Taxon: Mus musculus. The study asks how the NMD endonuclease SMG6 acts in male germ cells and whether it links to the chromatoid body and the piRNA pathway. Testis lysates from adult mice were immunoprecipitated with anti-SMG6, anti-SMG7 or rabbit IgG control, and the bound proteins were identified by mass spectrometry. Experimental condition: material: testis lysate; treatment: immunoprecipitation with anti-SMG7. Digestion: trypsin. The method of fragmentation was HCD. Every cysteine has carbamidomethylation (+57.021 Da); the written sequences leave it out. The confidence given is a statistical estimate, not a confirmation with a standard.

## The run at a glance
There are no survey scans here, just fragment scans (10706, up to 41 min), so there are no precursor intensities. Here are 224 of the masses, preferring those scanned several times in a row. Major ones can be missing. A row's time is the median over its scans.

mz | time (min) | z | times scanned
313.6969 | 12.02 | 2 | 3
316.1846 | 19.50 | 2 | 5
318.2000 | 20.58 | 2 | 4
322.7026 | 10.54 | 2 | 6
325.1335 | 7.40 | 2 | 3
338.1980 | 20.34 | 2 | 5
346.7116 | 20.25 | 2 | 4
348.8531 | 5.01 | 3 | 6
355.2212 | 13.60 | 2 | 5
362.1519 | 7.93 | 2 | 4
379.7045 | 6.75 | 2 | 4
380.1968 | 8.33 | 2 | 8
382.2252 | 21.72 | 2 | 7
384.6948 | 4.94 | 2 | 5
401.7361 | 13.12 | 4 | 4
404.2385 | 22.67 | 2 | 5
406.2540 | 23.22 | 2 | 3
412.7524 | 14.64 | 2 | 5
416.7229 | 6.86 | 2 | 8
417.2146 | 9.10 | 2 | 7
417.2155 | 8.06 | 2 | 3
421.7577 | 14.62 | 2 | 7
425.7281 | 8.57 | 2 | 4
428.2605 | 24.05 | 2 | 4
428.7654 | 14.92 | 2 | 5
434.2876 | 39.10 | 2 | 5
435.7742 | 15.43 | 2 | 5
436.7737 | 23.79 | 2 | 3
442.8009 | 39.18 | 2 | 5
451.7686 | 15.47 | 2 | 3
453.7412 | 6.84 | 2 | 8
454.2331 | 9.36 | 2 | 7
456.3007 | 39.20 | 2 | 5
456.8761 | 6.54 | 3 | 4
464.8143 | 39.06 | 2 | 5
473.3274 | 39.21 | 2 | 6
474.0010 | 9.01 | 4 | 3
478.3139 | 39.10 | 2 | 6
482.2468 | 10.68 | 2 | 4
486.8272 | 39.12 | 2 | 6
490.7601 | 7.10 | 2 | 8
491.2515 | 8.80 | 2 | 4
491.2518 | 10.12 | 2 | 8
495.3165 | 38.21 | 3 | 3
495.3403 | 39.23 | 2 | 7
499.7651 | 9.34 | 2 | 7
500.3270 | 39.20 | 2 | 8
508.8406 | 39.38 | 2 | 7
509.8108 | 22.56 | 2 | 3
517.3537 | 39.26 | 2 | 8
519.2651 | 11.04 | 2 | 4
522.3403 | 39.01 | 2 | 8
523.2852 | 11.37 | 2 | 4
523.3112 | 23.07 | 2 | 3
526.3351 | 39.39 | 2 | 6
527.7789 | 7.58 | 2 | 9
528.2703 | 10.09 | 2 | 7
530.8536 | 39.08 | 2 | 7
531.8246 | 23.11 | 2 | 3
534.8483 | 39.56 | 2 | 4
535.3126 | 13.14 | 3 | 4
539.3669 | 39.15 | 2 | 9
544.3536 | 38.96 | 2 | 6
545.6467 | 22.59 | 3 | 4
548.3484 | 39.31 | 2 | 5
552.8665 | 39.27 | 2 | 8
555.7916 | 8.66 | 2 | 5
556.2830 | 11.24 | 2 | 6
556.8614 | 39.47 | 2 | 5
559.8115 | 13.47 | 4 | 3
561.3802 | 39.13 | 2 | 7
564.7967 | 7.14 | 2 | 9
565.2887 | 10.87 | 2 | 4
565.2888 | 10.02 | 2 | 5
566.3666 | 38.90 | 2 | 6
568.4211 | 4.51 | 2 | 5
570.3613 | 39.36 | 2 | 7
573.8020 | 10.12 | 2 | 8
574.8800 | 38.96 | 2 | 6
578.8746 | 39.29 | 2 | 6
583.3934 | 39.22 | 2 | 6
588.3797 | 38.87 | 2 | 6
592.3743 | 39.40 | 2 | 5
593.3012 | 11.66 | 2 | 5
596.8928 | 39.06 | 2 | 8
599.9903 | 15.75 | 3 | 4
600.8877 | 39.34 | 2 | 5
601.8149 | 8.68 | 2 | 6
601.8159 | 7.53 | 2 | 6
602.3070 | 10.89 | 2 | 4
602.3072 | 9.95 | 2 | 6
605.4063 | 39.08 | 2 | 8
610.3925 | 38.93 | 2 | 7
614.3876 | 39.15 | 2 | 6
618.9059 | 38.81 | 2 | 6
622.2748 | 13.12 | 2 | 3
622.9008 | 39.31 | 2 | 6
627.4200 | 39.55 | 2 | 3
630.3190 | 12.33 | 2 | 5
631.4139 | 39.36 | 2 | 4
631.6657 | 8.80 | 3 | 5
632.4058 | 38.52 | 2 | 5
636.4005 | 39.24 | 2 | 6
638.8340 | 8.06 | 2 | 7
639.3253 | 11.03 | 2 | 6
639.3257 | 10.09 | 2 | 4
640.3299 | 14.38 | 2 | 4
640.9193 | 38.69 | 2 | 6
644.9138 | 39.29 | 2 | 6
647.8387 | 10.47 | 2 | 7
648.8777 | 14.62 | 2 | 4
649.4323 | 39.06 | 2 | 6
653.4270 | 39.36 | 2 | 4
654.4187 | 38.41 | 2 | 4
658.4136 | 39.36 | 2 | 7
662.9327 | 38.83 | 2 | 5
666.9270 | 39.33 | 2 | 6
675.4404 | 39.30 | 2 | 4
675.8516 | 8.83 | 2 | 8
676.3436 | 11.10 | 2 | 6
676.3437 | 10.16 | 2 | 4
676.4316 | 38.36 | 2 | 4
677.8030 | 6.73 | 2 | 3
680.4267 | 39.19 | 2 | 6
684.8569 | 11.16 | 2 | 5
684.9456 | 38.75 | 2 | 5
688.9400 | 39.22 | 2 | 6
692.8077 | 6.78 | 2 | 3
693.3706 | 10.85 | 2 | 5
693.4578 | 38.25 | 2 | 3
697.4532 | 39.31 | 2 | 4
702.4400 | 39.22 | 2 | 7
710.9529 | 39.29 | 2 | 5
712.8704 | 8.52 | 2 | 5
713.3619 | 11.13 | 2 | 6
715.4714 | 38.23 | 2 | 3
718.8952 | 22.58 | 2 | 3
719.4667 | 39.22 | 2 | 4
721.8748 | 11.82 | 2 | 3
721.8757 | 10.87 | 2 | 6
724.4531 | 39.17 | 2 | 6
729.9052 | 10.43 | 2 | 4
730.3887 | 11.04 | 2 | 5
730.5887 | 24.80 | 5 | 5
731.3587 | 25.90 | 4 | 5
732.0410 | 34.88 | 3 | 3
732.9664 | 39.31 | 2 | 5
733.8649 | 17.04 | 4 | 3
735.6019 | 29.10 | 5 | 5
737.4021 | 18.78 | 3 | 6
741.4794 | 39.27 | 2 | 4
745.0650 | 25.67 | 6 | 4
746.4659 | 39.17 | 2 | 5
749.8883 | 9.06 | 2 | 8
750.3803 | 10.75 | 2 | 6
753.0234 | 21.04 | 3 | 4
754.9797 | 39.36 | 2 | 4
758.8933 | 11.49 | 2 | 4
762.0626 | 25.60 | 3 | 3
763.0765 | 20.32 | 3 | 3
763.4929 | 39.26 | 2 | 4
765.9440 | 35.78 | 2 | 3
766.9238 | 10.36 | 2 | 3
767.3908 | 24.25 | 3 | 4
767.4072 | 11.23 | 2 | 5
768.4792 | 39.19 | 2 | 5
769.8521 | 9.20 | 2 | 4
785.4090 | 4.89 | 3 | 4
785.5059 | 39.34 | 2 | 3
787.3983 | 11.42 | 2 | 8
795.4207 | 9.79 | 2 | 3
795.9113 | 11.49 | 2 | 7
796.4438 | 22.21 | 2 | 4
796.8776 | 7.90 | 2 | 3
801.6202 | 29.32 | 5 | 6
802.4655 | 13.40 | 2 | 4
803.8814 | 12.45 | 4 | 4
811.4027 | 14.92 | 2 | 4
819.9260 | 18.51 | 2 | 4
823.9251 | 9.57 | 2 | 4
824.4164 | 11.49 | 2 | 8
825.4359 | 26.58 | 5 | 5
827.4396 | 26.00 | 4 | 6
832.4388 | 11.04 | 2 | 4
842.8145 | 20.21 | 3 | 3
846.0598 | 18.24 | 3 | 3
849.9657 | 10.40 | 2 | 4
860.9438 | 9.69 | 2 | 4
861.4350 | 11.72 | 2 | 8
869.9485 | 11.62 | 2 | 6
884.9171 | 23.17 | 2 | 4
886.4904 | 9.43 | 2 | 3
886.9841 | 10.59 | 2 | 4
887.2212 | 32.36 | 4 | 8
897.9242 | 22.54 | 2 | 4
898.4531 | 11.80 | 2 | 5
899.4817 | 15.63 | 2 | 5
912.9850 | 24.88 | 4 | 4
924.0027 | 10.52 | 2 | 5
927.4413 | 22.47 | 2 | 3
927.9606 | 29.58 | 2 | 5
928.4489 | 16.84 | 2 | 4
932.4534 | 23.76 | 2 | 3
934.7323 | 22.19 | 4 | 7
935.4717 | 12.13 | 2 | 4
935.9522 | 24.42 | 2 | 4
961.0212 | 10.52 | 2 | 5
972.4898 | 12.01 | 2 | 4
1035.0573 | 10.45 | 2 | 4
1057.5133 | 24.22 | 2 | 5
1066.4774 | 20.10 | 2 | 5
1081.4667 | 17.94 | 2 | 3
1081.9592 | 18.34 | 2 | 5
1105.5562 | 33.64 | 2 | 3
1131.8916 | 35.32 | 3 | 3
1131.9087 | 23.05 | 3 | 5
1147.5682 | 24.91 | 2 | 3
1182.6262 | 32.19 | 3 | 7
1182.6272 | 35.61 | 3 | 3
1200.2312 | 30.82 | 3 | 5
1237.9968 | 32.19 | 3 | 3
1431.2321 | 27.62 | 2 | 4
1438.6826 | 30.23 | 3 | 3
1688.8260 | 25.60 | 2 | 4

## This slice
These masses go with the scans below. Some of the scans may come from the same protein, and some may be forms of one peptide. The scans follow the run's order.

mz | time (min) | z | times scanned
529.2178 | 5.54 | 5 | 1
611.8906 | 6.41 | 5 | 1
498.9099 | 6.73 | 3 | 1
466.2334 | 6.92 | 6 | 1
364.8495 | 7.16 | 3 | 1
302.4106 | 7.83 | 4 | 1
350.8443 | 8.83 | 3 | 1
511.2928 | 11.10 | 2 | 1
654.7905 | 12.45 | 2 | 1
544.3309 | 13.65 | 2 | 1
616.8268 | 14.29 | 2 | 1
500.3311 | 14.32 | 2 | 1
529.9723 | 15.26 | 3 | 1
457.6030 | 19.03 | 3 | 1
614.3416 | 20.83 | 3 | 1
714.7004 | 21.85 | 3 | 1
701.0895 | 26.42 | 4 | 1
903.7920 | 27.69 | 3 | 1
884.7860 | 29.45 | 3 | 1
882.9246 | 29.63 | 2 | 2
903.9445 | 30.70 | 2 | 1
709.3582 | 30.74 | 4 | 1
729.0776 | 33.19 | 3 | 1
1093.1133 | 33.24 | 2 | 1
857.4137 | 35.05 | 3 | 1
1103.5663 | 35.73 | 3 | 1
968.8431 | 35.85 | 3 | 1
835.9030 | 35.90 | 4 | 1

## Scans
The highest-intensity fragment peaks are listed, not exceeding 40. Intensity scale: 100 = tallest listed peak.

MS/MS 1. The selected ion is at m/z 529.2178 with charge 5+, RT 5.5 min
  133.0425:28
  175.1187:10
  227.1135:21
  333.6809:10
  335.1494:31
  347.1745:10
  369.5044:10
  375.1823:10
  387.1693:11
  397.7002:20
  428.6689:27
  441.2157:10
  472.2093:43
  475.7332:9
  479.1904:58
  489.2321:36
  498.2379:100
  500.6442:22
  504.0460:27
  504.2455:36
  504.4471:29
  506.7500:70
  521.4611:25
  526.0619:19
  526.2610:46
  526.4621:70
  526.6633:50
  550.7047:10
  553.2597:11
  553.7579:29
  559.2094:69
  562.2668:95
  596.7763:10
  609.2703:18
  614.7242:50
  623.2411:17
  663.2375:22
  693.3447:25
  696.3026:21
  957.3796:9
Peak annotations: 175.1187 -> y1 +R, 335.1494 -> y2 +C, 472.2093 -> y3 +H, 609.2703 -> y4 +H, 696.3026 -> y5 +S, 428.6689 -> y6^2 +C, 957.3796 -> y7 +T, 479.1904 -> y7^2, 559.2094 -> y8^2 +C, 623.2411 -> y9^2 +Q, 693.3447 -> b6, 347.1745 -> b6^2, 397.7002 -> b7^2 +T, 441.2157 -> b8^2 +S, 498.2379 -> b9^2 +N, 562.2668 -> b10^2 +Q, 375.1823 -> b10^3, 614.7242 -> y9-17^2, 227.1135 -> b2-17, 489.2321 -> b9-18^2, 553.2597 -> b10-18^2, 553.7579 -> b10-17^2, 133.0425 -> C(cam) immonium
Best candidate: SRPQSHTSNQCNQCTCSHHCR
Assignment confidence: 0.99
Protein: Nuclear transition protein 2 (Tnp2, P11378)

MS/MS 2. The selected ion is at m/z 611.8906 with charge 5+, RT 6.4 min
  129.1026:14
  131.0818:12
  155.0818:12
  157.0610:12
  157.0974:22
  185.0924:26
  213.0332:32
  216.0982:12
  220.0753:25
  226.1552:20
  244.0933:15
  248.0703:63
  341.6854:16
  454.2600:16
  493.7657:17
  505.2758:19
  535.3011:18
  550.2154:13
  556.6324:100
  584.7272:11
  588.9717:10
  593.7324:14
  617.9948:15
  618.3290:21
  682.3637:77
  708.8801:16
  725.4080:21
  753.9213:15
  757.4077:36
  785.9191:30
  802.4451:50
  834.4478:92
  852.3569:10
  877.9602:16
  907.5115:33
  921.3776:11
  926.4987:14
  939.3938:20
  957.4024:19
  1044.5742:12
Peak annotations: 682.3637 -> y6, 341.6854 -> y6^2, 907.5115 -> y8 +PK, 454.2600 -> y8^2, 1044.5742 -> y9 +H, 708.8801 -> y12^2 +PM[Oxidation]K, 757.4077 -> y13^2 +P, 505.2758 -> y13^3, 785.9191 -> y14^2 +G, 834.4478 -> y15^2 +P, 556.6324 -> y15^3, 877.9602 -> y16^2 +S, 617.9948 -> y17^3 +P, 248.0703 -> b2 +SC, 725.4080 -> y13-64^2, 753.9213 -> y14-64^2, 802.4451 -> y15-64^2, 550.2154 -> b12-18^2, 593.7324 -> b13-18^2, 220.0753 -> a2, 155.0818 -> internal PG, 157.0974 -> internal SP-28, 185.0924 -> internal SP, 216.0982 -> internal SQ, 226.1552 -> internal PK, 618.3290 -> y17^3 13C
Best candidate: SCSQAGHAGSSSSPSPGPPM[Oxidation]KHPKPSVHSR
Assignment confidence: 0.90
Protein: Nuclear transition protein 2 (Tnp2, P11378)

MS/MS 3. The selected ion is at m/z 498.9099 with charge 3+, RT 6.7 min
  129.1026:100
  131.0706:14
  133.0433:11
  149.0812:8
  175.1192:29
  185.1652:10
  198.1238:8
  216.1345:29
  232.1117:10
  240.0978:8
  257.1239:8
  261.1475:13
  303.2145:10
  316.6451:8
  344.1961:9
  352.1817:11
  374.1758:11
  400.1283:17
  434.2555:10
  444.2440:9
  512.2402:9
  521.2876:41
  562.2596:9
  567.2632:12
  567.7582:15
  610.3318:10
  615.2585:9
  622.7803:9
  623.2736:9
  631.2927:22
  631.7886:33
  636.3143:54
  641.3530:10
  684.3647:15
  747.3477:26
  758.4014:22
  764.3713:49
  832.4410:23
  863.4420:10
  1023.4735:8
Peak annotations: 175.1192 -> y1 +R, 303.2145 -> y2 +K, 434.2555 -> y3 +M, 521.2876 -> y4 +S, 261.1475 -> y4^2, 636.3143 -> y5 +D, 764.3713 -> y6 +Q, 863.4420 -> y7 +V, 1023.4735 -> y8 +C, 512.2402 -> y8^2, 216.1345 -> b2 +SK, 344.1961 -> b3 +Q, 316.6451 -> b5^2 +QC, 747.3477 -> y6-17, 374.1758 -> y6-17^2, 567.2632 -> y9-18^2, 567.7582 -> y9-17^2, 631.2927 -> y10-18^2, 631.7886 -> y10-17^2, 198.1238 -> b2-18, 615.2585 -> b5-17, 257.1239 -> internal QQ, 133.0433 -> C(cam) immonium
Best candidate: SKQQCVQDSMKR
Assignment confidence: 0.98
Protein: E3 ubiquitin/ISG15 ligase TRIM25 (Trim25, Q61510)

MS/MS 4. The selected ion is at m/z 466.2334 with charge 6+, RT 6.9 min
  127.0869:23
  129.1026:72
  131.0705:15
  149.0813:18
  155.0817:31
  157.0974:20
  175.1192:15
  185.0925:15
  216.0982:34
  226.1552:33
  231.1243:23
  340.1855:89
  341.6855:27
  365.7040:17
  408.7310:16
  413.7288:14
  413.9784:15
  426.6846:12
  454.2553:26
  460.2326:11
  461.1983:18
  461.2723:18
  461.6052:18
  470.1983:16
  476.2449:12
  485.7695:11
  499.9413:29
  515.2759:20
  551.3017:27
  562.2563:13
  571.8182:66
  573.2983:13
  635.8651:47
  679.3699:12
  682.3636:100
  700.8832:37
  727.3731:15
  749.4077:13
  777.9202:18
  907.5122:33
Compared with scan 2, this peptide measures about 263.06 Da lighter. Shared peaks include that scan's y6, y6^2, y8 and y8^2.
Peak annotations: 175.1192 -> y1 +R, 682.3636 -> y6, 341.6855 -> y6^2, 907.5122 -> y8 +PK, 454.2553 -> y8^2, 700.8832 -> y12^2, 749.4077 -> y13^2 +P, 499.9413 -> y13^3, 777.9202 -> y14^2 +G, 551.3017 -> y15^3 +P, 216.0982 -> b2 +SQ, 426.6846 -> b10-18^2, 470.1983 -> b11-18^2
Best candidate: SQAGHAGSSSSPSPGPPMKHPKPSVHSR
Assignment confidence: 0.90
Protein: Nuclear transition protein 2 (Tnp2, P11378)

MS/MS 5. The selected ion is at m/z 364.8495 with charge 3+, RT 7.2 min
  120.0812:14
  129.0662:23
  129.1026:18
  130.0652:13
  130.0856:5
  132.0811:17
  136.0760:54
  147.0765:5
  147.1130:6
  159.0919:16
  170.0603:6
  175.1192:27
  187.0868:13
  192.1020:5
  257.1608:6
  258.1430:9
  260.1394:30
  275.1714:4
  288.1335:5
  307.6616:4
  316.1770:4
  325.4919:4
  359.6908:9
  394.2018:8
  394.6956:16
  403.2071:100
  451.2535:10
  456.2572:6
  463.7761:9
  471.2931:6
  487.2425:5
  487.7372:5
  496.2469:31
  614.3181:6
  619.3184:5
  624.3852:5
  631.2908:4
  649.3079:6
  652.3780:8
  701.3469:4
Peak annotations: 175.1192 -> y1 +R, 316.1770 -> y4^2 +YHR, 359.6908 -> y5^2 +S, 403.2071 -> y6^2 +S, 496.2469 -> y7^2 +W, 288.1335 -> b2 +TW, 451.2535 -> y3-17, 614.3181 -> y4-17, 307.6616 -> y4-17^2, 701.3469 -> y5-17, 394.2018 -> y6-18^2, 394.6956 -> y6-17^2, 487.2425 -> y7-18^2, 487.7372 -> y7-17^2, 260.1394 -> a2, 136.0760 -> Y immonium, 159.0919 -> W immonium
Best candidate: TWSSYHRR
Assignment confidence: 0.99
Protein: Coiled-coil domain-containing glutamate-rich protein 1 (Ccer1, Q9CQL2)

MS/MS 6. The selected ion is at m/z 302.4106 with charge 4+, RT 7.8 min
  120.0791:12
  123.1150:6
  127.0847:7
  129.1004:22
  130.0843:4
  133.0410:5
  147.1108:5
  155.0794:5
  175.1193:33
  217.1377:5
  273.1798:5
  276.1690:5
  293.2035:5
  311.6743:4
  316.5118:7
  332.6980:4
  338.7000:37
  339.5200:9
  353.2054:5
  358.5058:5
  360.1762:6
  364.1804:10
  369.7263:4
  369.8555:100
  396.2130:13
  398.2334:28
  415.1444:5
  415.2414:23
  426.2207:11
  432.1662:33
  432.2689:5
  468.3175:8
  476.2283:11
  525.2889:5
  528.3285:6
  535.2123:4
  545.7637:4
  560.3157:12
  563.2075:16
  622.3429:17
Peak annotations: 175.1193 -> y1 +R, 432.2689 -> y3 +TR, 273.1798 -> y4^2 +I, 338.7000 -> y5^2 +M, 396.2130 -> y6^2 +D, 316.5118 -> y7^3 +R, 369.8555 -> y8^3 +C, 415.2414 -> y3-17, 528.3285 -> y4-17, 545.7637 -> y8-17^2, 432.1662 -> internal CRD, 563.2075 -> internal CRDM
Best candidate: VCRDMITRR
Assignment confidence: 0.99
Protein: Polyadenylate-binding protein 1 (Pabpc1, P29341)

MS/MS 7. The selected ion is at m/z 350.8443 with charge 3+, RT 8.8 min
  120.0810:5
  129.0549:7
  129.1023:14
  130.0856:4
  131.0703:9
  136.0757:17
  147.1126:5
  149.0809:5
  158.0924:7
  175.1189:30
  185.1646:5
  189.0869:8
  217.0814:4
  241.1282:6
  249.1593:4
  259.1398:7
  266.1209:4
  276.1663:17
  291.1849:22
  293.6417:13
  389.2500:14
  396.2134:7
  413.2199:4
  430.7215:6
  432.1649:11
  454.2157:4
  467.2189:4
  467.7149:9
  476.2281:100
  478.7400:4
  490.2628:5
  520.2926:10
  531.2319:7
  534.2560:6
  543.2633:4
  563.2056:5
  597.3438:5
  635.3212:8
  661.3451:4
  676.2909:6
Peak annotations: 175.1189 -> y1 +R, 276.1663 -> y2 +T, 389.2500 -> y3 +I, 520.2926 -> y4 +M, 635.3212 -> y5 +D, 396.2134 -> y6^2 +R, 476.2281 -> y7^2 +C, 531.2319 -> b4, 266.1209 -> b4^2, 158.0924 -> y1-17, 259.1398 -> y2-17, 467.2189 -> y7-18^2, 467.7149 -> y7-17^2, 432.1649 -> internal CRD, 563.2056 -> internal CRDM
Best candidate: VCRDMITR
Assignment confidence: 0.99
Protein: Polyadenylate-binding protein 1 (Pabpc1, P29341)

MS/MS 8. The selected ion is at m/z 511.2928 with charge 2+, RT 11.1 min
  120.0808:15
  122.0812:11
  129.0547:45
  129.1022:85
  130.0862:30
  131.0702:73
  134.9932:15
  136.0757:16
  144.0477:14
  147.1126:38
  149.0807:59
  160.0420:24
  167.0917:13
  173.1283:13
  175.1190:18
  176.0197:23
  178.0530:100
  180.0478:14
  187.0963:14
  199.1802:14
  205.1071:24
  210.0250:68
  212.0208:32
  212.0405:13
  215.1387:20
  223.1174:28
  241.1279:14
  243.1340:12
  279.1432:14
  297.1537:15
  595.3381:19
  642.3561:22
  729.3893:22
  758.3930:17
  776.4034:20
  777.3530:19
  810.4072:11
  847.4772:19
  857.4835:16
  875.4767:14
Peak annotations: 147.1126 -> y1 +K, 776.4034 -> b7, 875.4767 -> b8 +V, 129.1022 -> y1-18, 130.0862 -> y1-17, 758.3930 -> b7-18, 847.4772 -> a8, 136.0757 -> Y immonium
Best candidate: GANRYLTVK
Assignment confidence: 0.90
Protein: 3'-5' RNA helicase YTHDC2 (Ythdc2, B2RR83)

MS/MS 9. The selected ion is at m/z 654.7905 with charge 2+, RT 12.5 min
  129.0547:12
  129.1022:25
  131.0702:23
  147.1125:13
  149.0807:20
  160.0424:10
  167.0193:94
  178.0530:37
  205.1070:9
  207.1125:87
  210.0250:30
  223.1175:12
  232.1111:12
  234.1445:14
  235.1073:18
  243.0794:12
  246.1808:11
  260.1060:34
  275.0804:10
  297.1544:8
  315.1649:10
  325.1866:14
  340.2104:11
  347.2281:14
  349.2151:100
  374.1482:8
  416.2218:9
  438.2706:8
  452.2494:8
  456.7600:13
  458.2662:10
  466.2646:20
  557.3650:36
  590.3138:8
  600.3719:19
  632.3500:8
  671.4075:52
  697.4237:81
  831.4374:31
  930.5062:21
Peak annotations: none made
Best candidate: no confident match

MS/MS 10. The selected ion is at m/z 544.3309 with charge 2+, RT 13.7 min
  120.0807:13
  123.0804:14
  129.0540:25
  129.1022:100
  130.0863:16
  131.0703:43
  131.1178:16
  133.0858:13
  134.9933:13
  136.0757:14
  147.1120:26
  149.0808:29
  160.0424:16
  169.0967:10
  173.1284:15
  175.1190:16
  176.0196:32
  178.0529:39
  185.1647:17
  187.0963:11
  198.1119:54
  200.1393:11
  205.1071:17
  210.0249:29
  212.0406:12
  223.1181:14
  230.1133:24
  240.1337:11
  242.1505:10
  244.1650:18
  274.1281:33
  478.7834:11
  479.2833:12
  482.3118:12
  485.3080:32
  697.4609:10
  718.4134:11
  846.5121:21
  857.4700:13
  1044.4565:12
Peak annotations: 147.1120 -> y1 +K, 718.4134 -> y6, 846.5121 -> y7 +K, 242.1505 -> b2 +LQ, 129.1022 -> y1-18, 130.0863 -> y1-17, 478.7834 -> y8-18^2, 479.2833 -> y8-17^2
Best candidate: LQKELVMVK
Assignment confidence: 0.90
Protein: DNA ligase 3 (Lig3, P97386)

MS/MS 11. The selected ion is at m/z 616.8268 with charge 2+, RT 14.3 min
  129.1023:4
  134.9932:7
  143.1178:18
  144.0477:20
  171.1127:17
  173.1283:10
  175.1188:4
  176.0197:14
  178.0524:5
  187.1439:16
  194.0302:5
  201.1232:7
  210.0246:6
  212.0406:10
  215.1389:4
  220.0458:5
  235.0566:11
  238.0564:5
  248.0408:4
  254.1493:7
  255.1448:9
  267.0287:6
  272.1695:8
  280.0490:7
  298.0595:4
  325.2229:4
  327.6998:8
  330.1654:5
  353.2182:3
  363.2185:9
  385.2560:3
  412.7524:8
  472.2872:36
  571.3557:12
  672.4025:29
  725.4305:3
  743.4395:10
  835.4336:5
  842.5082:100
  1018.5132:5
Peak annotations: 1018.5132 -> y9, 215.1389 -> b2 +TL, 330.1654 -> b3 +D, 129.1023 -> y1-18, 187.1439 -> a2
Best candidate: TLDLQNNSISK
Assignment confidence: 0.60
Alternatives: something else (prob. 0.40)
Protein: Leucine-rich repeat-containing protein 69 (Lrrc69, Q9D9Q0), if the peptide is right

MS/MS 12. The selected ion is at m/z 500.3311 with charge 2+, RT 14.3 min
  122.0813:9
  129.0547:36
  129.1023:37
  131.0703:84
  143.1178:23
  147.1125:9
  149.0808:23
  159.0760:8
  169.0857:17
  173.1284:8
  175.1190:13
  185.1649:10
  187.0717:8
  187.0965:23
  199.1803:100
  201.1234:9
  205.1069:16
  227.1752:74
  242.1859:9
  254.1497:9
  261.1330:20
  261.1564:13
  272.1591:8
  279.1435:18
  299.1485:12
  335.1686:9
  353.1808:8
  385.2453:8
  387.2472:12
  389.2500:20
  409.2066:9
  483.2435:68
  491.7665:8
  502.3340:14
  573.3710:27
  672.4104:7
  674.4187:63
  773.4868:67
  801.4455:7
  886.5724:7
Peak annotations: 147.1125 -> y1 +K, 261.1564 -> y3 +GG, 389.2500 -> y4 +K, 502.3340 -> y5 +L, 573.3710 -> y6 +A, 674.4187 -> y7 +T, 773.4868 -> y8 +V, 387.2472 -> y8^2, 886.5724 -> y9 +L, 227.1752 -> b2 +LL, 129.1023 -> y1-18, 199.1803 -> a2, 173.1284 -> internal VT-28, 201.1234 -> internal VT, 242.1859 -> internal LK, 254.1497 -> internal VTA-18, 272.1591 -> internal VTA, 385.2453 -> internal LVTA
Best candidate: LLVTALKGGK
Assignment confidence: 0.99
Protein: Leucine-rich repeat-containing protein 69 (Lrrc69, Q9D9Q0)

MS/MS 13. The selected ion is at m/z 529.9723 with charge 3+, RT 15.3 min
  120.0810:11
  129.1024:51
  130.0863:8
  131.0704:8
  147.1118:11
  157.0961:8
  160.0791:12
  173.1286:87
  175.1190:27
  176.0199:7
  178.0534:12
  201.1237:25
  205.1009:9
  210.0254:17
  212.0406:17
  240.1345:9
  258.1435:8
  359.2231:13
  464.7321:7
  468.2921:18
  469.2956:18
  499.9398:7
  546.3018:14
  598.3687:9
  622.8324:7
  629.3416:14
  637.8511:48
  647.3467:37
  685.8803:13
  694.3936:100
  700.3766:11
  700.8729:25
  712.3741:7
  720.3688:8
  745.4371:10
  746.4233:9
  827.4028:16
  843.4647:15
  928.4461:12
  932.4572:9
Peak annotations: 175.1190 -> y1 +R, 546.3018 -> y4 +NKE, 647.3467 -> y5 +T, 746.4233 -> y6 +V, 843.4647 -> y7 +P, 637.8511 -> y10^2 +QRF, 694.3936 -> y11^2 +I, 201.1237 -> b2 +SL, 598.3687 -> b5 +IQR, 745.4371 -> b6 +F, 629.3416 -> y5-18, 685.8803 -> y11-17^2, 173.1286 -> a2, 240.1345 -> internal KE-18, 258.1435 -> internal KE, 120.0810 -> F immonium
Best candidate: SLIQRFPVTNKER
Assignment confidence: 0.99
Protein: 3'-5' RNA helicase YTHDC2 (Ythdc2, B2RR83)

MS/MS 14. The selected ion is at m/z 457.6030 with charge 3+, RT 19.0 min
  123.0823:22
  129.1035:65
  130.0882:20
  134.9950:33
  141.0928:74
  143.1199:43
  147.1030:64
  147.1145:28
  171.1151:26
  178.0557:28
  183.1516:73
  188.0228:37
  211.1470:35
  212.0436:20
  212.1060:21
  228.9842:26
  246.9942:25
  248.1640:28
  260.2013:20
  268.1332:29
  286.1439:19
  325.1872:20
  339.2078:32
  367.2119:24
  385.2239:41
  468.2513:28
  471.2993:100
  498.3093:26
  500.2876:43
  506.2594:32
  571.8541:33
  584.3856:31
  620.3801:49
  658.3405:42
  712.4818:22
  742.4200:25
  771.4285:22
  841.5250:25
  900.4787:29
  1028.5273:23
Peak annotations: 147.1145 -> y1 +K, 260.2013 -> y2 +L, 471.2993 -> y4 +PN, 584.3856 -> y5 +L, 712.4818 -> y6 +K, 841.5250 -> y7 +E, 571.8541 -> y10^2 +STL, 620.3801 -> y11^2 +P, 129.1035 -> y1-18, 130.0882 -> y1-17, 268.1332 -> internal PST-18, 286.1439 -> internal PST
Best candidate: MPSTLEKLPNLK
Assignment confidence: 0.90
Protein: Leucine-rich repeat-containing protein 69 (Lrrc69, Q9D9Q0)

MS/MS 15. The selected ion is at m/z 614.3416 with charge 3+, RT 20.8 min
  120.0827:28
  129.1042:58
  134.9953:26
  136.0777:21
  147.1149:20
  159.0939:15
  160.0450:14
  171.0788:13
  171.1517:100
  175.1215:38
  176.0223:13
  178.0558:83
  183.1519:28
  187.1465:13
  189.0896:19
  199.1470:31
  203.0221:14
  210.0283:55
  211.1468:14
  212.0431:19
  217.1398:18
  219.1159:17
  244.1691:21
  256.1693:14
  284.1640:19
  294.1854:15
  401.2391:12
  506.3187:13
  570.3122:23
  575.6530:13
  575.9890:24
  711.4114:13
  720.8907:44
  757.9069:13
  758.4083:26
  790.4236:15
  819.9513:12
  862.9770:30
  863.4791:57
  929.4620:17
Peak annotations: 175.1215 -> y1 +R, 720.8907 -> y13^2, 401.2391 -> b3 +MLR, 790.4236 -> y14-17^2, 217.1398 -> a2, 159.0939 -> W immonium
Best candidate: MLRPVNLSGWRAPGMR
Assignment confidence: 0.60
Alternatives: something else (prob. 0.40)
Protein: Coiled-coil domain-containing glutamate-rich protein 1 (Ccer1, Q9CQL2), if the peptide is right

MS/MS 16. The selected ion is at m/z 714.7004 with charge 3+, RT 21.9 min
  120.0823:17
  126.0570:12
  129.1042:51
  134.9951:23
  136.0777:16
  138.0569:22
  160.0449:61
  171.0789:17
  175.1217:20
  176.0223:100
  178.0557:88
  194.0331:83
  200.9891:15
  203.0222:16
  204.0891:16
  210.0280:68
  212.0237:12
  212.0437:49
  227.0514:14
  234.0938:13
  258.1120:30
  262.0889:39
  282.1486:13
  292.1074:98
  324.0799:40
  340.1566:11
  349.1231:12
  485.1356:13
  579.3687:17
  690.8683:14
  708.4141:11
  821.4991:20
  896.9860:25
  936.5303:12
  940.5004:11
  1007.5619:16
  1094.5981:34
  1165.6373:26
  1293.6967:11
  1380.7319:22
Peak annotations: 175.1217 -> y1 +R, 579.3687 -> y4 +YKL, 708.4141 -> y5 +E, 821.4991 -> y6 +L, 936.5303 -> y7 +D, 1007.5619 -> y8 +A, 1094.5981 -> y9 +S, 1165.6373 -> y10 +A, 1293.6967 -> y11 +Q, 1380.7319 -> y12 +S, 690.8683 -> y12^2, 896.9860 -> y16^2, 940.5004 -> y17^2 +S, 262.0889 -> b2 +TC, 349.1231 -> b3 +S, 234.0938 -> a2, 136.0777 -> Y immonium
Best candidate: TCSPTTLSQASADLEYKLR as its M+1 isotope
Assignment confidence: 0.99
Protein: E3 ubiquitin/ISG15 ligase TRIM25 (Trim25, Q61510)

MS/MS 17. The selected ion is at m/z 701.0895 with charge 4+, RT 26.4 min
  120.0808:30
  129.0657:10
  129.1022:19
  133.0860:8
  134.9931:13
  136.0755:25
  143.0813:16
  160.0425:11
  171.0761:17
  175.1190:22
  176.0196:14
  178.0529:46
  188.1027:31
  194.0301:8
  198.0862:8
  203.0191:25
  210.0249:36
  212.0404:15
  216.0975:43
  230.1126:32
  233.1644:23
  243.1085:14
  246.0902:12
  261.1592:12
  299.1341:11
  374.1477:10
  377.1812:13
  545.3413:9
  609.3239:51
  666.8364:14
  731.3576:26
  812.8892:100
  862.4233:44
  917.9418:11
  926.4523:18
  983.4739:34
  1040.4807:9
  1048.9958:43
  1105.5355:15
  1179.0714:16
Peak annotations: 175.1190 -> y1 +R, 545.3413 -> y4 +KLE, 609.3239 -> y9^2, 666.8364 -> y10^2 +D, 731.3576 -> y11^2 +E, 812.8892 -> y12^2 +Y, 862.4233 -> y13^2 +V, 926.4523 -> y14^2 +Q, 983.4739 -> y15^2 +N, 1048.9958 -> y16^2 +M, 1105.5355 -> y17^2 +I, 1179.0714 -> y18^2 +F, 216.0975 -> b2 +NT, 917.9418 -> y14-17^2, 1040.4807 -> y16-17^2, 198.0862 -> b2-18, 299.1341 -> b3-18, 188.1027 -> a2, 230.1126 -> internal TQ, 233.1644 -> internal FI-28, 243.1085 -> internal NQ, 246.0902 -> internal MN, 261.1592 -> internal FI, 374.1477 -> internal MNQ, 377.1812 -> internal TQF, 120.0808 -> F immonium, 136.0755 -> Y immonium
Best candidate: NTTQFIMNQVYEDMRQQEKLER
Assignment confidence: 0.99
Protein: Coiled-coil domain-containing glutamate-rich protein 1 (Ccer1, Q9CQL2)

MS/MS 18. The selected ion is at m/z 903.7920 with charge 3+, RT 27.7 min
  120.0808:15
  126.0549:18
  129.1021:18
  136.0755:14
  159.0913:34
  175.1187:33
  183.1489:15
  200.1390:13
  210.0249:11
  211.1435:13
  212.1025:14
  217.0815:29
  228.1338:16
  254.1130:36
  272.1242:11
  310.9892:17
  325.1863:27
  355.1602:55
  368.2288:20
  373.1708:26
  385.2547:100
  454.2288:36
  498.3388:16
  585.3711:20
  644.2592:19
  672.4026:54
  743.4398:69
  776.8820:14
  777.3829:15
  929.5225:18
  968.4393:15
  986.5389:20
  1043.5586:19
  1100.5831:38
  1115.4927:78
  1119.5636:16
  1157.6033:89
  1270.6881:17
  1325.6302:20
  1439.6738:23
Peak annotations: 175.1187 -> y1 +R, 385.2547 -> y3 +PL, 498.3388 -> y4 +I, 585.3711 -> y5 +S, 672.4026 -> y6 +S, 743.4398 -> y7 +A, 929.5225 -> y8 +W, 986.5389 -> y9 +G, 1043.5586 -> y10 +G, 1100.5831 -> y11 +G, 1157.6033 -> y12 +G, 1270.6881 -> y13 +L, 1119.5636 -> y21^2, 272.1242 -> b2 +[Acetyl]-TQ, 373.1708 -> b3 +T, 1115.4927 -> b9, 1325.6302 -> b11 +PL, 1439.6738 -> b12 +N, 776.8820 -> b13^2 +L, 368.2288 -> y3-17, 254.1130 -> b2-18, 355.1602 -> b3-18, 454.2288 -> b4-18, 183.1489 -> internal PL-28, 200.1390 -> internal LN-28, 211.1435 -> internal PL, 228.1338 -> internal LN, 325.1863 -> internal PLN, 159.0913 -> W immonium, 777.3829 -> b13^2 13C
Best candidate: [Acetyl]-TQTVNEREDPLNLGGGGWASSIPLR
Assignment confidence: 0.99
Protein: Coiled-coil domain-containing glutamate-rich protein 1 (Ccer1, Q9CQL2)

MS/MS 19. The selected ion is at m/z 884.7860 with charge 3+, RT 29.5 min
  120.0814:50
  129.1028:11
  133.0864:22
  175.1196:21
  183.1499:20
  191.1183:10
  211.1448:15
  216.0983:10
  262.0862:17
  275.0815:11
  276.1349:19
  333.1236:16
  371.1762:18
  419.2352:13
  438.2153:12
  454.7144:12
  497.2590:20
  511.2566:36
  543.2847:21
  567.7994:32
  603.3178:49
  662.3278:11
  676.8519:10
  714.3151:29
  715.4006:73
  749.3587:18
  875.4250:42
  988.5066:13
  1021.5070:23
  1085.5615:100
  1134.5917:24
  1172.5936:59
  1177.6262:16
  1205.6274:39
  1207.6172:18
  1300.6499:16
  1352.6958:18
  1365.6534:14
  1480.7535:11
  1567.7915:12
Peak annotations: 175.1196 -> y1 +R, 715.4006 -> y6, 875.4250 -> y7 +C, 438.2153 -> y7^2, 988.5066 -> y8 +L, 1085.5615 -> y9 +P, 543.2847 -> y9^2, 1172.5936 -> y10 +S, 1300.6499 -> y11 +Q, 275.0815 -> b3 +CGG, 714.3151 -> b6 +PWR, 454.7144 -> b8^2 +PP, 1021.5070 -> b9 +L, 511.2566 -> b9^2, 1134.5917 -> b10 +I, 567.7994 -> b10^2, 1205.6274 -> b11 +A, 603.3178 -> b11^2, 1352.6958 -> b12 +F, 676.8519 -> b12^2, 1480.7535 -> b13 +Q, 1567.7915 -> b14 +S, 1177.6262 -> a11, 183.1499 -> internal PL-28, 211.1448 -> internal PL, 216.0983 -> internal QS, 276.1349 -> internal FQ, 371.1762 -> internal PLC, 120.0814 -> F immonium
Best candidate: CGGPWRPPLIAFQSPLCPAQMIR
Assignment confidence: 0.99
Protein: Coiled-coil domain-containing glutamate-rich protein 1 (Ccer1, Q9CQL2)

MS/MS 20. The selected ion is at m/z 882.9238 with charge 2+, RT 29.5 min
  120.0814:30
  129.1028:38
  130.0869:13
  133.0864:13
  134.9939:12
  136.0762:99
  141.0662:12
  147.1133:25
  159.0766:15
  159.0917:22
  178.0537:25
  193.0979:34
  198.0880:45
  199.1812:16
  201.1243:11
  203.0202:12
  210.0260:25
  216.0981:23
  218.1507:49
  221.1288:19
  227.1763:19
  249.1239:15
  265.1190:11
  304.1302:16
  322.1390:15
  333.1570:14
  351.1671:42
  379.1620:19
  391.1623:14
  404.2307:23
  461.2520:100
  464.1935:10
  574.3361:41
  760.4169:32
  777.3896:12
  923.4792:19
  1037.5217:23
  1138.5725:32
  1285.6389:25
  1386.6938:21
Peak annotations: 147.1133 -> y1 +K, 218.1507 -> y2 +A, 404.2307 -> y3 +W, 461.2520 -> y4 +G, 574.3361 -> y5 +I, 760.4169 -> y6 +W, 923.4792 -> y7 +Y, 1037.5217 -> y8 +N, 1138.5725 -> y9 +T, 1285.6389 -> y10 +F, 1386.6938 -> y11 +T, 159.0766 -> b2 +AS, 216.0981 -> b3 +G, 379.1620 -> b4 +Y, 129.1028 -> y1-18, 130.0869 -> y1-17, 201.1243 -> y2-17, 141.0662 -> b2-18, 198.0880 -> b3-18, 351.1671 -> a4, 221.1288 -> internal TF-28, 249.1239 -> internal TF, 265.1190 -> internal YT, 304.1302 -> internal GYT-18, 322.1390 -> internal GYT, 464.1935 -> internal NYW, 120.0814 -> F immonium, 136.0762 -> Y immonium, 159.0917 -> W immonium
Best candidate: ASGYTFTNYWIGWAK
Assignment confidence: 0.99
Protein: Immunoglobulin heavy variable V1-63 (Ighv1-63, A0A075B5X2)

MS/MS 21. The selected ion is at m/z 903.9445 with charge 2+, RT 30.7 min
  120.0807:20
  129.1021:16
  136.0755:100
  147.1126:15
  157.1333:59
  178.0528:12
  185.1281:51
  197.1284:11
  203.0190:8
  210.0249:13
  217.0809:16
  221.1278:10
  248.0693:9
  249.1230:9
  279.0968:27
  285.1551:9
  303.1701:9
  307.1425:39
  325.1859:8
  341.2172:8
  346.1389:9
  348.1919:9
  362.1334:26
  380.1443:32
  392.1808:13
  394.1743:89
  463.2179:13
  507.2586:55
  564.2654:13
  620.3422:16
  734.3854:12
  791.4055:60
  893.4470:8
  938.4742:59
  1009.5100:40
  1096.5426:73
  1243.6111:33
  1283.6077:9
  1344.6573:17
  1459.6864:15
Peak annotations: 147.1126 -> y1 +K, 307.1425 -> y2 +C, 394.1743 -> y3 +S, 507.2586 -> y4 +L, 620.3422 -> y5 +I, 734.3854 -> y6 +N, 791.4055 -> y7 +G, 938.4742 -> y8 +F, 1009.5100 -> y9 +A, 1096.5426 -> y10 +S, 1243.6111 -> y11 +F, 1344.6573 -> y12 +T, 1459.6864 -> y13 +D, 185.1281 -> b2 +AL, 348.1919 -> b3 +Y, 463.2179 -> b4 +D, 564.2654 -> b5 +T, 129.1021 -> y1-18, 157.1333 -> a2, 217.0809 -> internal DT, 221.1278 -> internal TF-28, 248.0693 -> internal SC, 249.1230 -> internal TF, 279.0968 -> internal YD, 285.1551 -> internal GNI, 341.2172 -> internal NIL, 362.1334 -> internal YDT-18, 380.1443 -> internal YDT, 392.1808 -> internal LYD, 120.0807 -> F immonium, 136.0755 -> Y immonium
Best candidate: ALYDTFSAFGNILSCK
Assignment confidence: 0.99
Protein: Polyadenylate-binding protein 1 (Pabpc1, P29341)

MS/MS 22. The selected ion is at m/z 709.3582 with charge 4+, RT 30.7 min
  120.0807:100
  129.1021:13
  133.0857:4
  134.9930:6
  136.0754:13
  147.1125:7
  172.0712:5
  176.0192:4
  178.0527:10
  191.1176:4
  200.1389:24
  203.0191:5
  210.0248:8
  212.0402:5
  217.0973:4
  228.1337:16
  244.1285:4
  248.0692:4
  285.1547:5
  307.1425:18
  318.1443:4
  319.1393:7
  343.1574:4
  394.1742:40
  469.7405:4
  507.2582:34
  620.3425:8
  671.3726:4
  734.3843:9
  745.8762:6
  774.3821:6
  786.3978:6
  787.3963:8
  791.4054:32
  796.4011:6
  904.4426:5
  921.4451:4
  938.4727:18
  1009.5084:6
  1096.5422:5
Against scan 21, the neutral mass is about 1027.53 Da heavier. Shared peaks include scan 21's y3, y4, y5, y6, y7, y8, y9 and y10.
Peak annotations: 147.1125 -> y1 +K, 307.1425 -> y2 +C, 394.1742 -> y3 +S, 507.2582 -> y4 +L, 620.3425 -> y5 +I, 734.3843 -> y6 +N, 791.4054 -> y7 +G, 938.4727 -> y8 +F, 469.7405 -> y8^2, 1009.5084 -> y9 +A, 1096.5422 -> y10 +S, 228.1337 -> b2 +NL, 343.1574 -> b3 +D, 671.3726 -> b6 +KSI, 786.3978 -> b7 +D, 745.8762 -> b13^2, 796.4011 -> b14^2 +T, 129.1021 -> y1-18, 774.3821 -> y7-17, 921.4451 -> y8-17, 787.3963 -> b14-18^2, 904.4426 -> b16-18^2, 200.1389 -> a2, 172.0712 -> internal GN, 244.1285 -> internal DK, 248.0692 -> internal SC, 285.1547 -> internal GNI, 319.1393 -> internal FGN, 120.0807 -> F immonium, 136.0754 -> Y immonium
Best candidate: NLDKSIDNKALYDTFSAFGNILSCK
Assignment confidence: 0.99
Protein: Polyadenylate-binding protein 1 (Pabpc1, P29341)

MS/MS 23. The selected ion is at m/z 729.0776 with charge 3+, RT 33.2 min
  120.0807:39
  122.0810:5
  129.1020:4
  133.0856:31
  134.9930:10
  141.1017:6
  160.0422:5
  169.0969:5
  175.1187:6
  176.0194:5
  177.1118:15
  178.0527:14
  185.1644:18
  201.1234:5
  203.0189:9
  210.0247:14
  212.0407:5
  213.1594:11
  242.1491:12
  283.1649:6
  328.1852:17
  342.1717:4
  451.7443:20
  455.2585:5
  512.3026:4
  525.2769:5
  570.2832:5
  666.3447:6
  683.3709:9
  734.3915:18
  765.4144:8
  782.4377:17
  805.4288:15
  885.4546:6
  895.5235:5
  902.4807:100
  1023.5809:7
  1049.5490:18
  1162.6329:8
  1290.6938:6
Peak annotations: 175.1187 -> y1 +R, 734.3915 -> y6, 805.4288 -> y7 +A, 902.4807 -> y8 +P, 451.7443 -> y8^2, 1049.5490 -> y9 +F, 525.2769 -> y9^2, 1162.6329 -> y10 +I, 1290.6938 -> y11 +Q, 213.1594 -> b2 +VL, 328.1852 -> b3 +D, 512.3026 -> b5 +IA, 683.3709 -> b7 +GN, 782.4377 -> b8 +V, 895.5235 -> b9 +I, 1023.5809 -> b10 +Q, 885.4546 -> y8-17, 666.3447 -> b7-17, 765.4144 -> b8-17, 185.1644 -> a2, 141.1017 -> internal PA-28, 169.0969 -> internal PA, 242.1491 -> internal IQ, 455.2585 -> internal NVIQ, 120.0807 -> F immonium
Best candidate: VLDIAGNVIQIFPAGFQNLR
Assignment confidence: 0.99
Protein: Leucine-rich repeat-containing protein 69 (Lrrc69, Q9D9Q0)

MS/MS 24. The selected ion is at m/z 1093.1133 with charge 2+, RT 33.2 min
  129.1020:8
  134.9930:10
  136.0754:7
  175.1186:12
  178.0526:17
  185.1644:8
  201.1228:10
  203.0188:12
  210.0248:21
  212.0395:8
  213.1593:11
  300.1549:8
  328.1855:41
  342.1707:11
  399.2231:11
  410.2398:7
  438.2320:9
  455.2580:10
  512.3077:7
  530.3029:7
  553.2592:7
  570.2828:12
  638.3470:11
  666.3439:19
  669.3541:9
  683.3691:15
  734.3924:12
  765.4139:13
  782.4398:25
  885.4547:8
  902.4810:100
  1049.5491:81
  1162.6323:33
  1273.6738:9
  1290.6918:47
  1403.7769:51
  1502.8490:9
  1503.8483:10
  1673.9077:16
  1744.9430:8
Same neutral mass as scan 23, at another charge and at about the same time. The peaks in common include that scan's b7, b8, y1, y6, y8, y9, y10 and y11.
Peak annotations: 175.1186 -> y1 +R, 530.3029 -> y4 +QNL, 734.3924 -> y6 +GF, 902.4810 -> y8 +PA, 1049.5491 -> y9 +F, 1162.6323 -> y10 +I, 1290.6918 -> y11 +Q, 1403.7769 -> y12 +I, 1502.8490 -> y13 +V, 1673.9077 -> y15 +GN, 1744.9430 -> y16 +A, 213.1593 -> b2 +VL, 328.1855 -> b3 +D, 512.3077 -> b5 +IA, 683.3691 -> b7 +GN, 782.4398 -> b8 +V, 885.4547 -> y8-17, 1273.6738 -> y11-17, 666.3439 -> b7-17, 765.4139 -> b8-17, 185.1644 -> a2, 300.1549 -> internal DIA, 455.2580 -> internal NVIQ, 1503.8483 -> y13 13C
Best candidate: VLDIAGNVIQIFPAGFQNLR
Assignment confidence: 0.99
Protein: Leucine-rich repeat-containing protein 69 (Lrrc69, Q9D9Q0)

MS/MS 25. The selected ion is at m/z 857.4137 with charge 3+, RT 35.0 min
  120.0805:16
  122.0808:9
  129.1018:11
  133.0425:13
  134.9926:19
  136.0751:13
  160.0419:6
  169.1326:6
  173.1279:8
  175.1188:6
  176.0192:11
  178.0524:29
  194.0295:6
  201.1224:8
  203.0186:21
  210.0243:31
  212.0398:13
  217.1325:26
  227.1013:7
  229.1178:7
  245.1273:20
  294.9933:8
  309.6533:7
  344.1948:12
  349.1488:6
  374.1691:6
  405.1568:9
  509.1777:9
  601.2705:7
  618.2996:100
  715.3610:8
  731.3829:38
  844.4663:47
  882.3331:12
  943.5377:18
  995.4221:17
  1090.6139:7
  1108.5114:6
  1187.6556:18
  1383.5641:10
Peak annotations: 175.1188 -> y1 +R, 618.2996 -> y5, 309.6533 -> y5^2, 731.3829 -> y6 +L, 844.4663 -> y7 +L, 943.5377 -> y8 +V, 1187.6556 -> y10 +PF, 349.1488 -> b3 +QGY, 509.1777 -> b4 +C, 882.3331 -> b7 +PEF, 995.4221 -> b8 +L, 1108.5114 -> b9 +L, 1383.5641 -> b11 +DC, 405.1568 -> y3-17, 601.2705 -> y5-17, 201.1224 -> internal LD-28, 217.1325 -> internal PF-28, 227.1013 -> internal PE, 229.1178 -> internal LD, 245.1273 -> internal PF, 344.1948 -> internal PFV, 374.1691 -> internal PEF, 715.3610 -> internal PEFLLD, 120.0805 -> F immonium, 133.0425 -> C(cam) immonium, 136.0751 -> Y immonium
Best candidate: QGYCPEFLLDCPFVLLPVCSR
Assignment confidence: 0.99
Protein: WAP four-disulfide core domain protein 15A (Wfdc15a, Q8BH89)

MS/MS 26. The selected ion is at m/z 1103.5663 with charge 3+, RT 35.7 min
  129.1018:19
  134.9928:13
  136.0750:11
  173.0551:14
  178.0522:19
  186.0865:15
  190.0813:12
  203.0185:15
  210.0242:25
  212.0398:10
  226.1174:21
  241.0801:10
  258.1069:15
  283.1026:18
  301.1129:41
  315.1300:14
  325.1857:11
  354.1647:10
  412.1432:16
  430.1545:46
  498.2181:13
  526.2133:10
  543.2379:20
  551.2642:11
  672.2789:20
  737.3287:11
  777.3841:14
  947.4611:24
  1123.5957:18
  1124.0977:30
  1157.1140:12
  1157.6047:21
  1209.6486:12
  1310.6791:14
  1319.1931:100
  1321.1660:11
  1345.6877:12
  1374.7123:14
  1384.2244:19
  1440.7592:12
Peak annotations: 551.2642 -> y5, 737.3287 -> y7 +GE, 947.4611 -> y9 +PL, 1345.6877 -> y12 +ERL, 1319.1931 -> y23^2, 173.0551 -> b2 +DG, 301.1129 -> b3 +Q, 430.1545 -> b4 +E, 543.2379 -> b5 +L, 672.2789 -> b6 +E, 1310.6791 -> y23-17^2, 1374.7123 -> y24-18^2, 283.1026 -> b3-18, 412.1432 -> b4-18, 526.2133 -> b5-17, 186.0865 -> internal GQ, 226.1174 -> internal PQ, 258.1069 -> internal QE, 315.1300 -> internal GQE, 325.1857 -> internal PQV
Best candidate: DGQELEPQVGEQLLQLWERLPLGEKTTSD
Assignment confidence: 0.90
Protein: 3'-5' RNA helicase YTHDC2 (Ythdc2, B2RR83)

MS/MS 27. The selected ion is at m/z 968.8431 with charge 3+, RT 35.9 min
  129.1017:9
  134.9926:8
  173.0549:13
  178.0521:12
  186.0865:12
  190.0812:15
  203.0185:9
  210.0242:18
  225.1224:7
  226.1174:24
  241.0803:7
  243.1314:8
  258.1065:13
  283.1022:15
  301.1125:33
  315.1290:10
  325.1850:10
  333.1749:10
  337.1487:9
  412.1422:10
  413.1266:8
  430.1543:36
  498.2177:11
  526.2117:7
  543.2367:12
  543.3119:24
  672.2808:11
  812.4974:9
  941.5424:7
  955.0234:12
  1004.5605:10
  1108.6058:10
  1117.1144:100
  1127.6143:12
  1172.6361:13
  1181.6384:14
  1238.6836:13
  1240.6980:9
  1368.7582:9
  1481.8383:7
Relative to scan 26, the neutral mass is about 404.17 Da lighter. The peaks in common include that scan's b2, b3, b4, b5 and b6. Moved by the same mass, divided by the ion's charge: that scan's y23^2 to 1117.1144 (y19^2 here).
Peak annotations: 333.1749 -> y3 +GEK, 543.3119 -> y5 +PL, 812.4974 -> y7 +RL, 941.5424 -> y8 +E, 1127.6143 -> y9 +W, 1240.6980 -> y10 +L, 1368.7582 -> y11 +Q, 1481.8383 -> y12 +L, 955.0234 -> y16^2, 1004.5605 -> y17^2 +V, 1117.1144 -> y19^2 +PQ, 1181.6384 -> y20^2 +E, 173.0549 -> b2 +DG, 301.1125 -> b3 +Q, 430.1543 -> b4 +E, 543.2367 -> b5 +L, 672.2808 -> b6 +E, 129.1017 -> y1-18, 1108.6058 -> y19-17^2, 1172.6361 -> y20-18^2, 283.1022 -> b3-18, 412.1422 -> b4-18, 413.1266 -> b4-17, 526.2117 -> b5-17, 186.0865 -> internal GQ, 225.1224 -> internal EL-18, 226.1174 -> internal PQ, 243.1314 -> internal EL, 258.1065 -> internal QE, 315.1290 -> internal GQE, 325.1850 -> internal PQV
Best candidate: DGQELEPQVGEQLLQLWERLPLGEK
Assignment confidence: 0.99
Protein: 3'-5' RNA helicase YTHDC2 (Ythdc2, B2RR83)

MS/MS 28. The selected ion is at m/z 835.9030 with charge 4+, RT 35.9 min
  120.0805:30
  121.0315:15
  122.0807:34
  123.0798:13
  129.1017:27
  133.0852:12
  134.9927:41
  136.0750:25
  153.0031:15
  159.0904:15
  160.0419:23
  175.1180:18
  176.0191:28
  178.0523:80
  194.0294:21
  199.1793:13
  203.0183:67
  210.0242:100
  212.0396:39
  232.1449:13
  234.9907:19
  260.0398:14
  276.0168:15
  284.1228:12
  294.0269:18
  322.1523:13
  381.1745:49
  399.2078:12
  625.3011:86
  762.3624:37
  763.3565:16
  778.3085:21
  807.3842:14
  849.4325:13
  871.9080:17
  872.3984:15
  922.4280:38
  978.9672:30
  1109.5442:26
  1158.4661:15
Peak annotations: 175.1180 -> y1 +R, 399.2078 -> y3 +HS, 625.3011 -> y5 +PE, 762.3624 -> y6 +H, 1109.5442 -> y9 +SFL, 807.3842 -> y13^2, 871.9080 -> y14^2 +E, 922.4280 -> y15^2 +T, 978.9672 -> y16^2 +L, 778.3085 -> b6, 1158.4661 -> b10, 322.1523 -> a2, 284.1228 -> internal PAD, 381.1745 -> internal PPAD, 120.0805 -> F immonium, 136.0750 -> Y immonium, 159.0904 -> W immonium
Best candidate: WYQADNPPADLLLTEDEFLSFLHPEHSR
Assignment confidence: 0.90
Protein: 45 kDa calcium-binding protein (Sdf4, Q61112)

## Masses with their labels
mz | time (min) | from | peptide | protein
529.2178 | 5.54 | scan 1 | SRPQSHTSNQCNQCTCSHHCR | Tnp2
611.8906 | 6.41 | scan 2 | SCSQAGHAGSSSSPSPGPPM[Oxidation]KHPKPSVHSR | Tnp2
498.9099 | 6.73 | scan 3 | SKQQCVQDSMKR | Trim25
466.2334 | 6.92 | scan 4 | SQAGHAGSSSSPSPGPPMKHPKPSVHSR | Tnp2
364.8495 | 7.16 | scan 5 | TWSSYHRR | Ccer1
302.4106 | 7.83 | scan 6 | VCRDMITRR | Pabpc1
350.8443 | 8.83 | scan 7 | VCRDMITR | Pabpc1
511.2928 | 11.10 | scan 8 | GANRYLTVK | Ythdc2
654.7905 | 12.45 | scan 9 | not assigned | -
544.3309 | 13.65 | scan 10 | LQKELVMVK | Lig3
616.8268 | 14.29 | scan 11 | TLDLQNNSISK (uncertain) | Lrrc69, if the peptide is right
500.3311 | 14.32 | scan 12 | LLVTALKGGK | Lrrc69
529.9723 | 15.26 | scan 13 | SLIQRFPVTNKER | Ythdc2
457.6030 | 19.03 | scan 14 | MPSTLEKLPNLK | Lrrc69
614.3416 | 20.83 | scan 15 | MLRPVNLSGWRAPGMR (uncertain) | Ccer1, if the peptide is right
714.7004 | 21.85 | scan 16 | TCSPTTLSQASADLEYKLR as its M+1 isotope | Trim25
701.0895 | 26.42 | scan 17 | NTTQFIMNQVYEDMRQQEKLER | Ccer1
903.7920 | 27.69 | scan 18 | [Acetyl]-TQTVNEREDPLNLGGGGWASSIPLR | Ccer1
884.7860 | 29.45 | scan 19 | CGGPWRPPLIAFQSPLCPAQMIR | Ccer1
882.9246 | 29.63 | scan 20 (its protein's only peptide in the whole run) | ASGYTFTNYWIGWAK | Ighv1-63 (rests on one peptide)
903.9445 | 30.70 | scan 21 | ALYDTFSAFGNILSCK | Pabpc1
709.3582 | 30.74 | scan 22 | NLDKSIDNKALYDTFSAFGNILSCK | Pabpc1
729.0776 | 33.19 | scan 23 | VLDIAGNVIQIFPAGFQNLR | Lrrc69
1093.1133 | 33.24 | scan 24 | VLDIAGNVIQIFPAGFQNLR | Lrrc69
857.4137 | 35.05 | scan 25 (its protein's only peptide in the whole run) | QGYCPEFLLDCPFVLLPVCSR | Wfdc15a (rests on one peptide)
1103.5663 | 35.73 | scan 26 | DGQELEPQVGEQLLQLWERLPLGEKTTSD | Ythdc2
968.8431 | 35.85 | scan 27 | DGQELEPQVGEQLLQLWERLPLGEK | Ythdc2
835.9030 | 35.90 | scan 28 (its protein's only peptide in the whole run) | WYQADNPPADLLLTEDEFLSFLHPEHSR | Sdf4 (rests on one peptide)

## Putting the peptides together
- Scans 1, 2 and 4: 3 peptides of Nuclear transition protein 2 (Tnp2, P11378). These scans cover residues 19-69 of its 117 residues.
- Scans 3 and 16: 2 peptides of E3 ubiquitin/ISG15 ligase TRIM25 (Trim25, Q61510). These scans cover residues 184-202 and 224-235 of its 634 residues.
- Scans 5, 17, 18 and 19: 4 peptides of Coiled-coil domain-containing glutamate-rich protein 1 (Ccer1, Q9CQL2). These scans cover residues 2-34, 87-109 and 187-208 of its 403 residues. Scan 15 may belong here too.
- Scans 6, 7, 21 and 22: 4 peptides of Polyadenylate-binding protein 1 (Pabpc1, P29341). These scans cover residues 42-50 and 105-129 of its 636 residues.
- Scans 8, 13, 26 and 27: 4 peptides of 3'-5' RNA helicase YTHDC2 (Ythdc2, B2RR83). These scans cover residues 110-118, 144-156 and 1417-1445 of its 1445 residues.
- Scans 12, 14, 23 and 24: 3 peptides of Leucine-rich repeat-containing protein 69 (Lrrc69, Q9D9Q0). These scans cover residues 5-14, 29-40 and 203-222 of its 347 residues. Scan 11 may belong here too.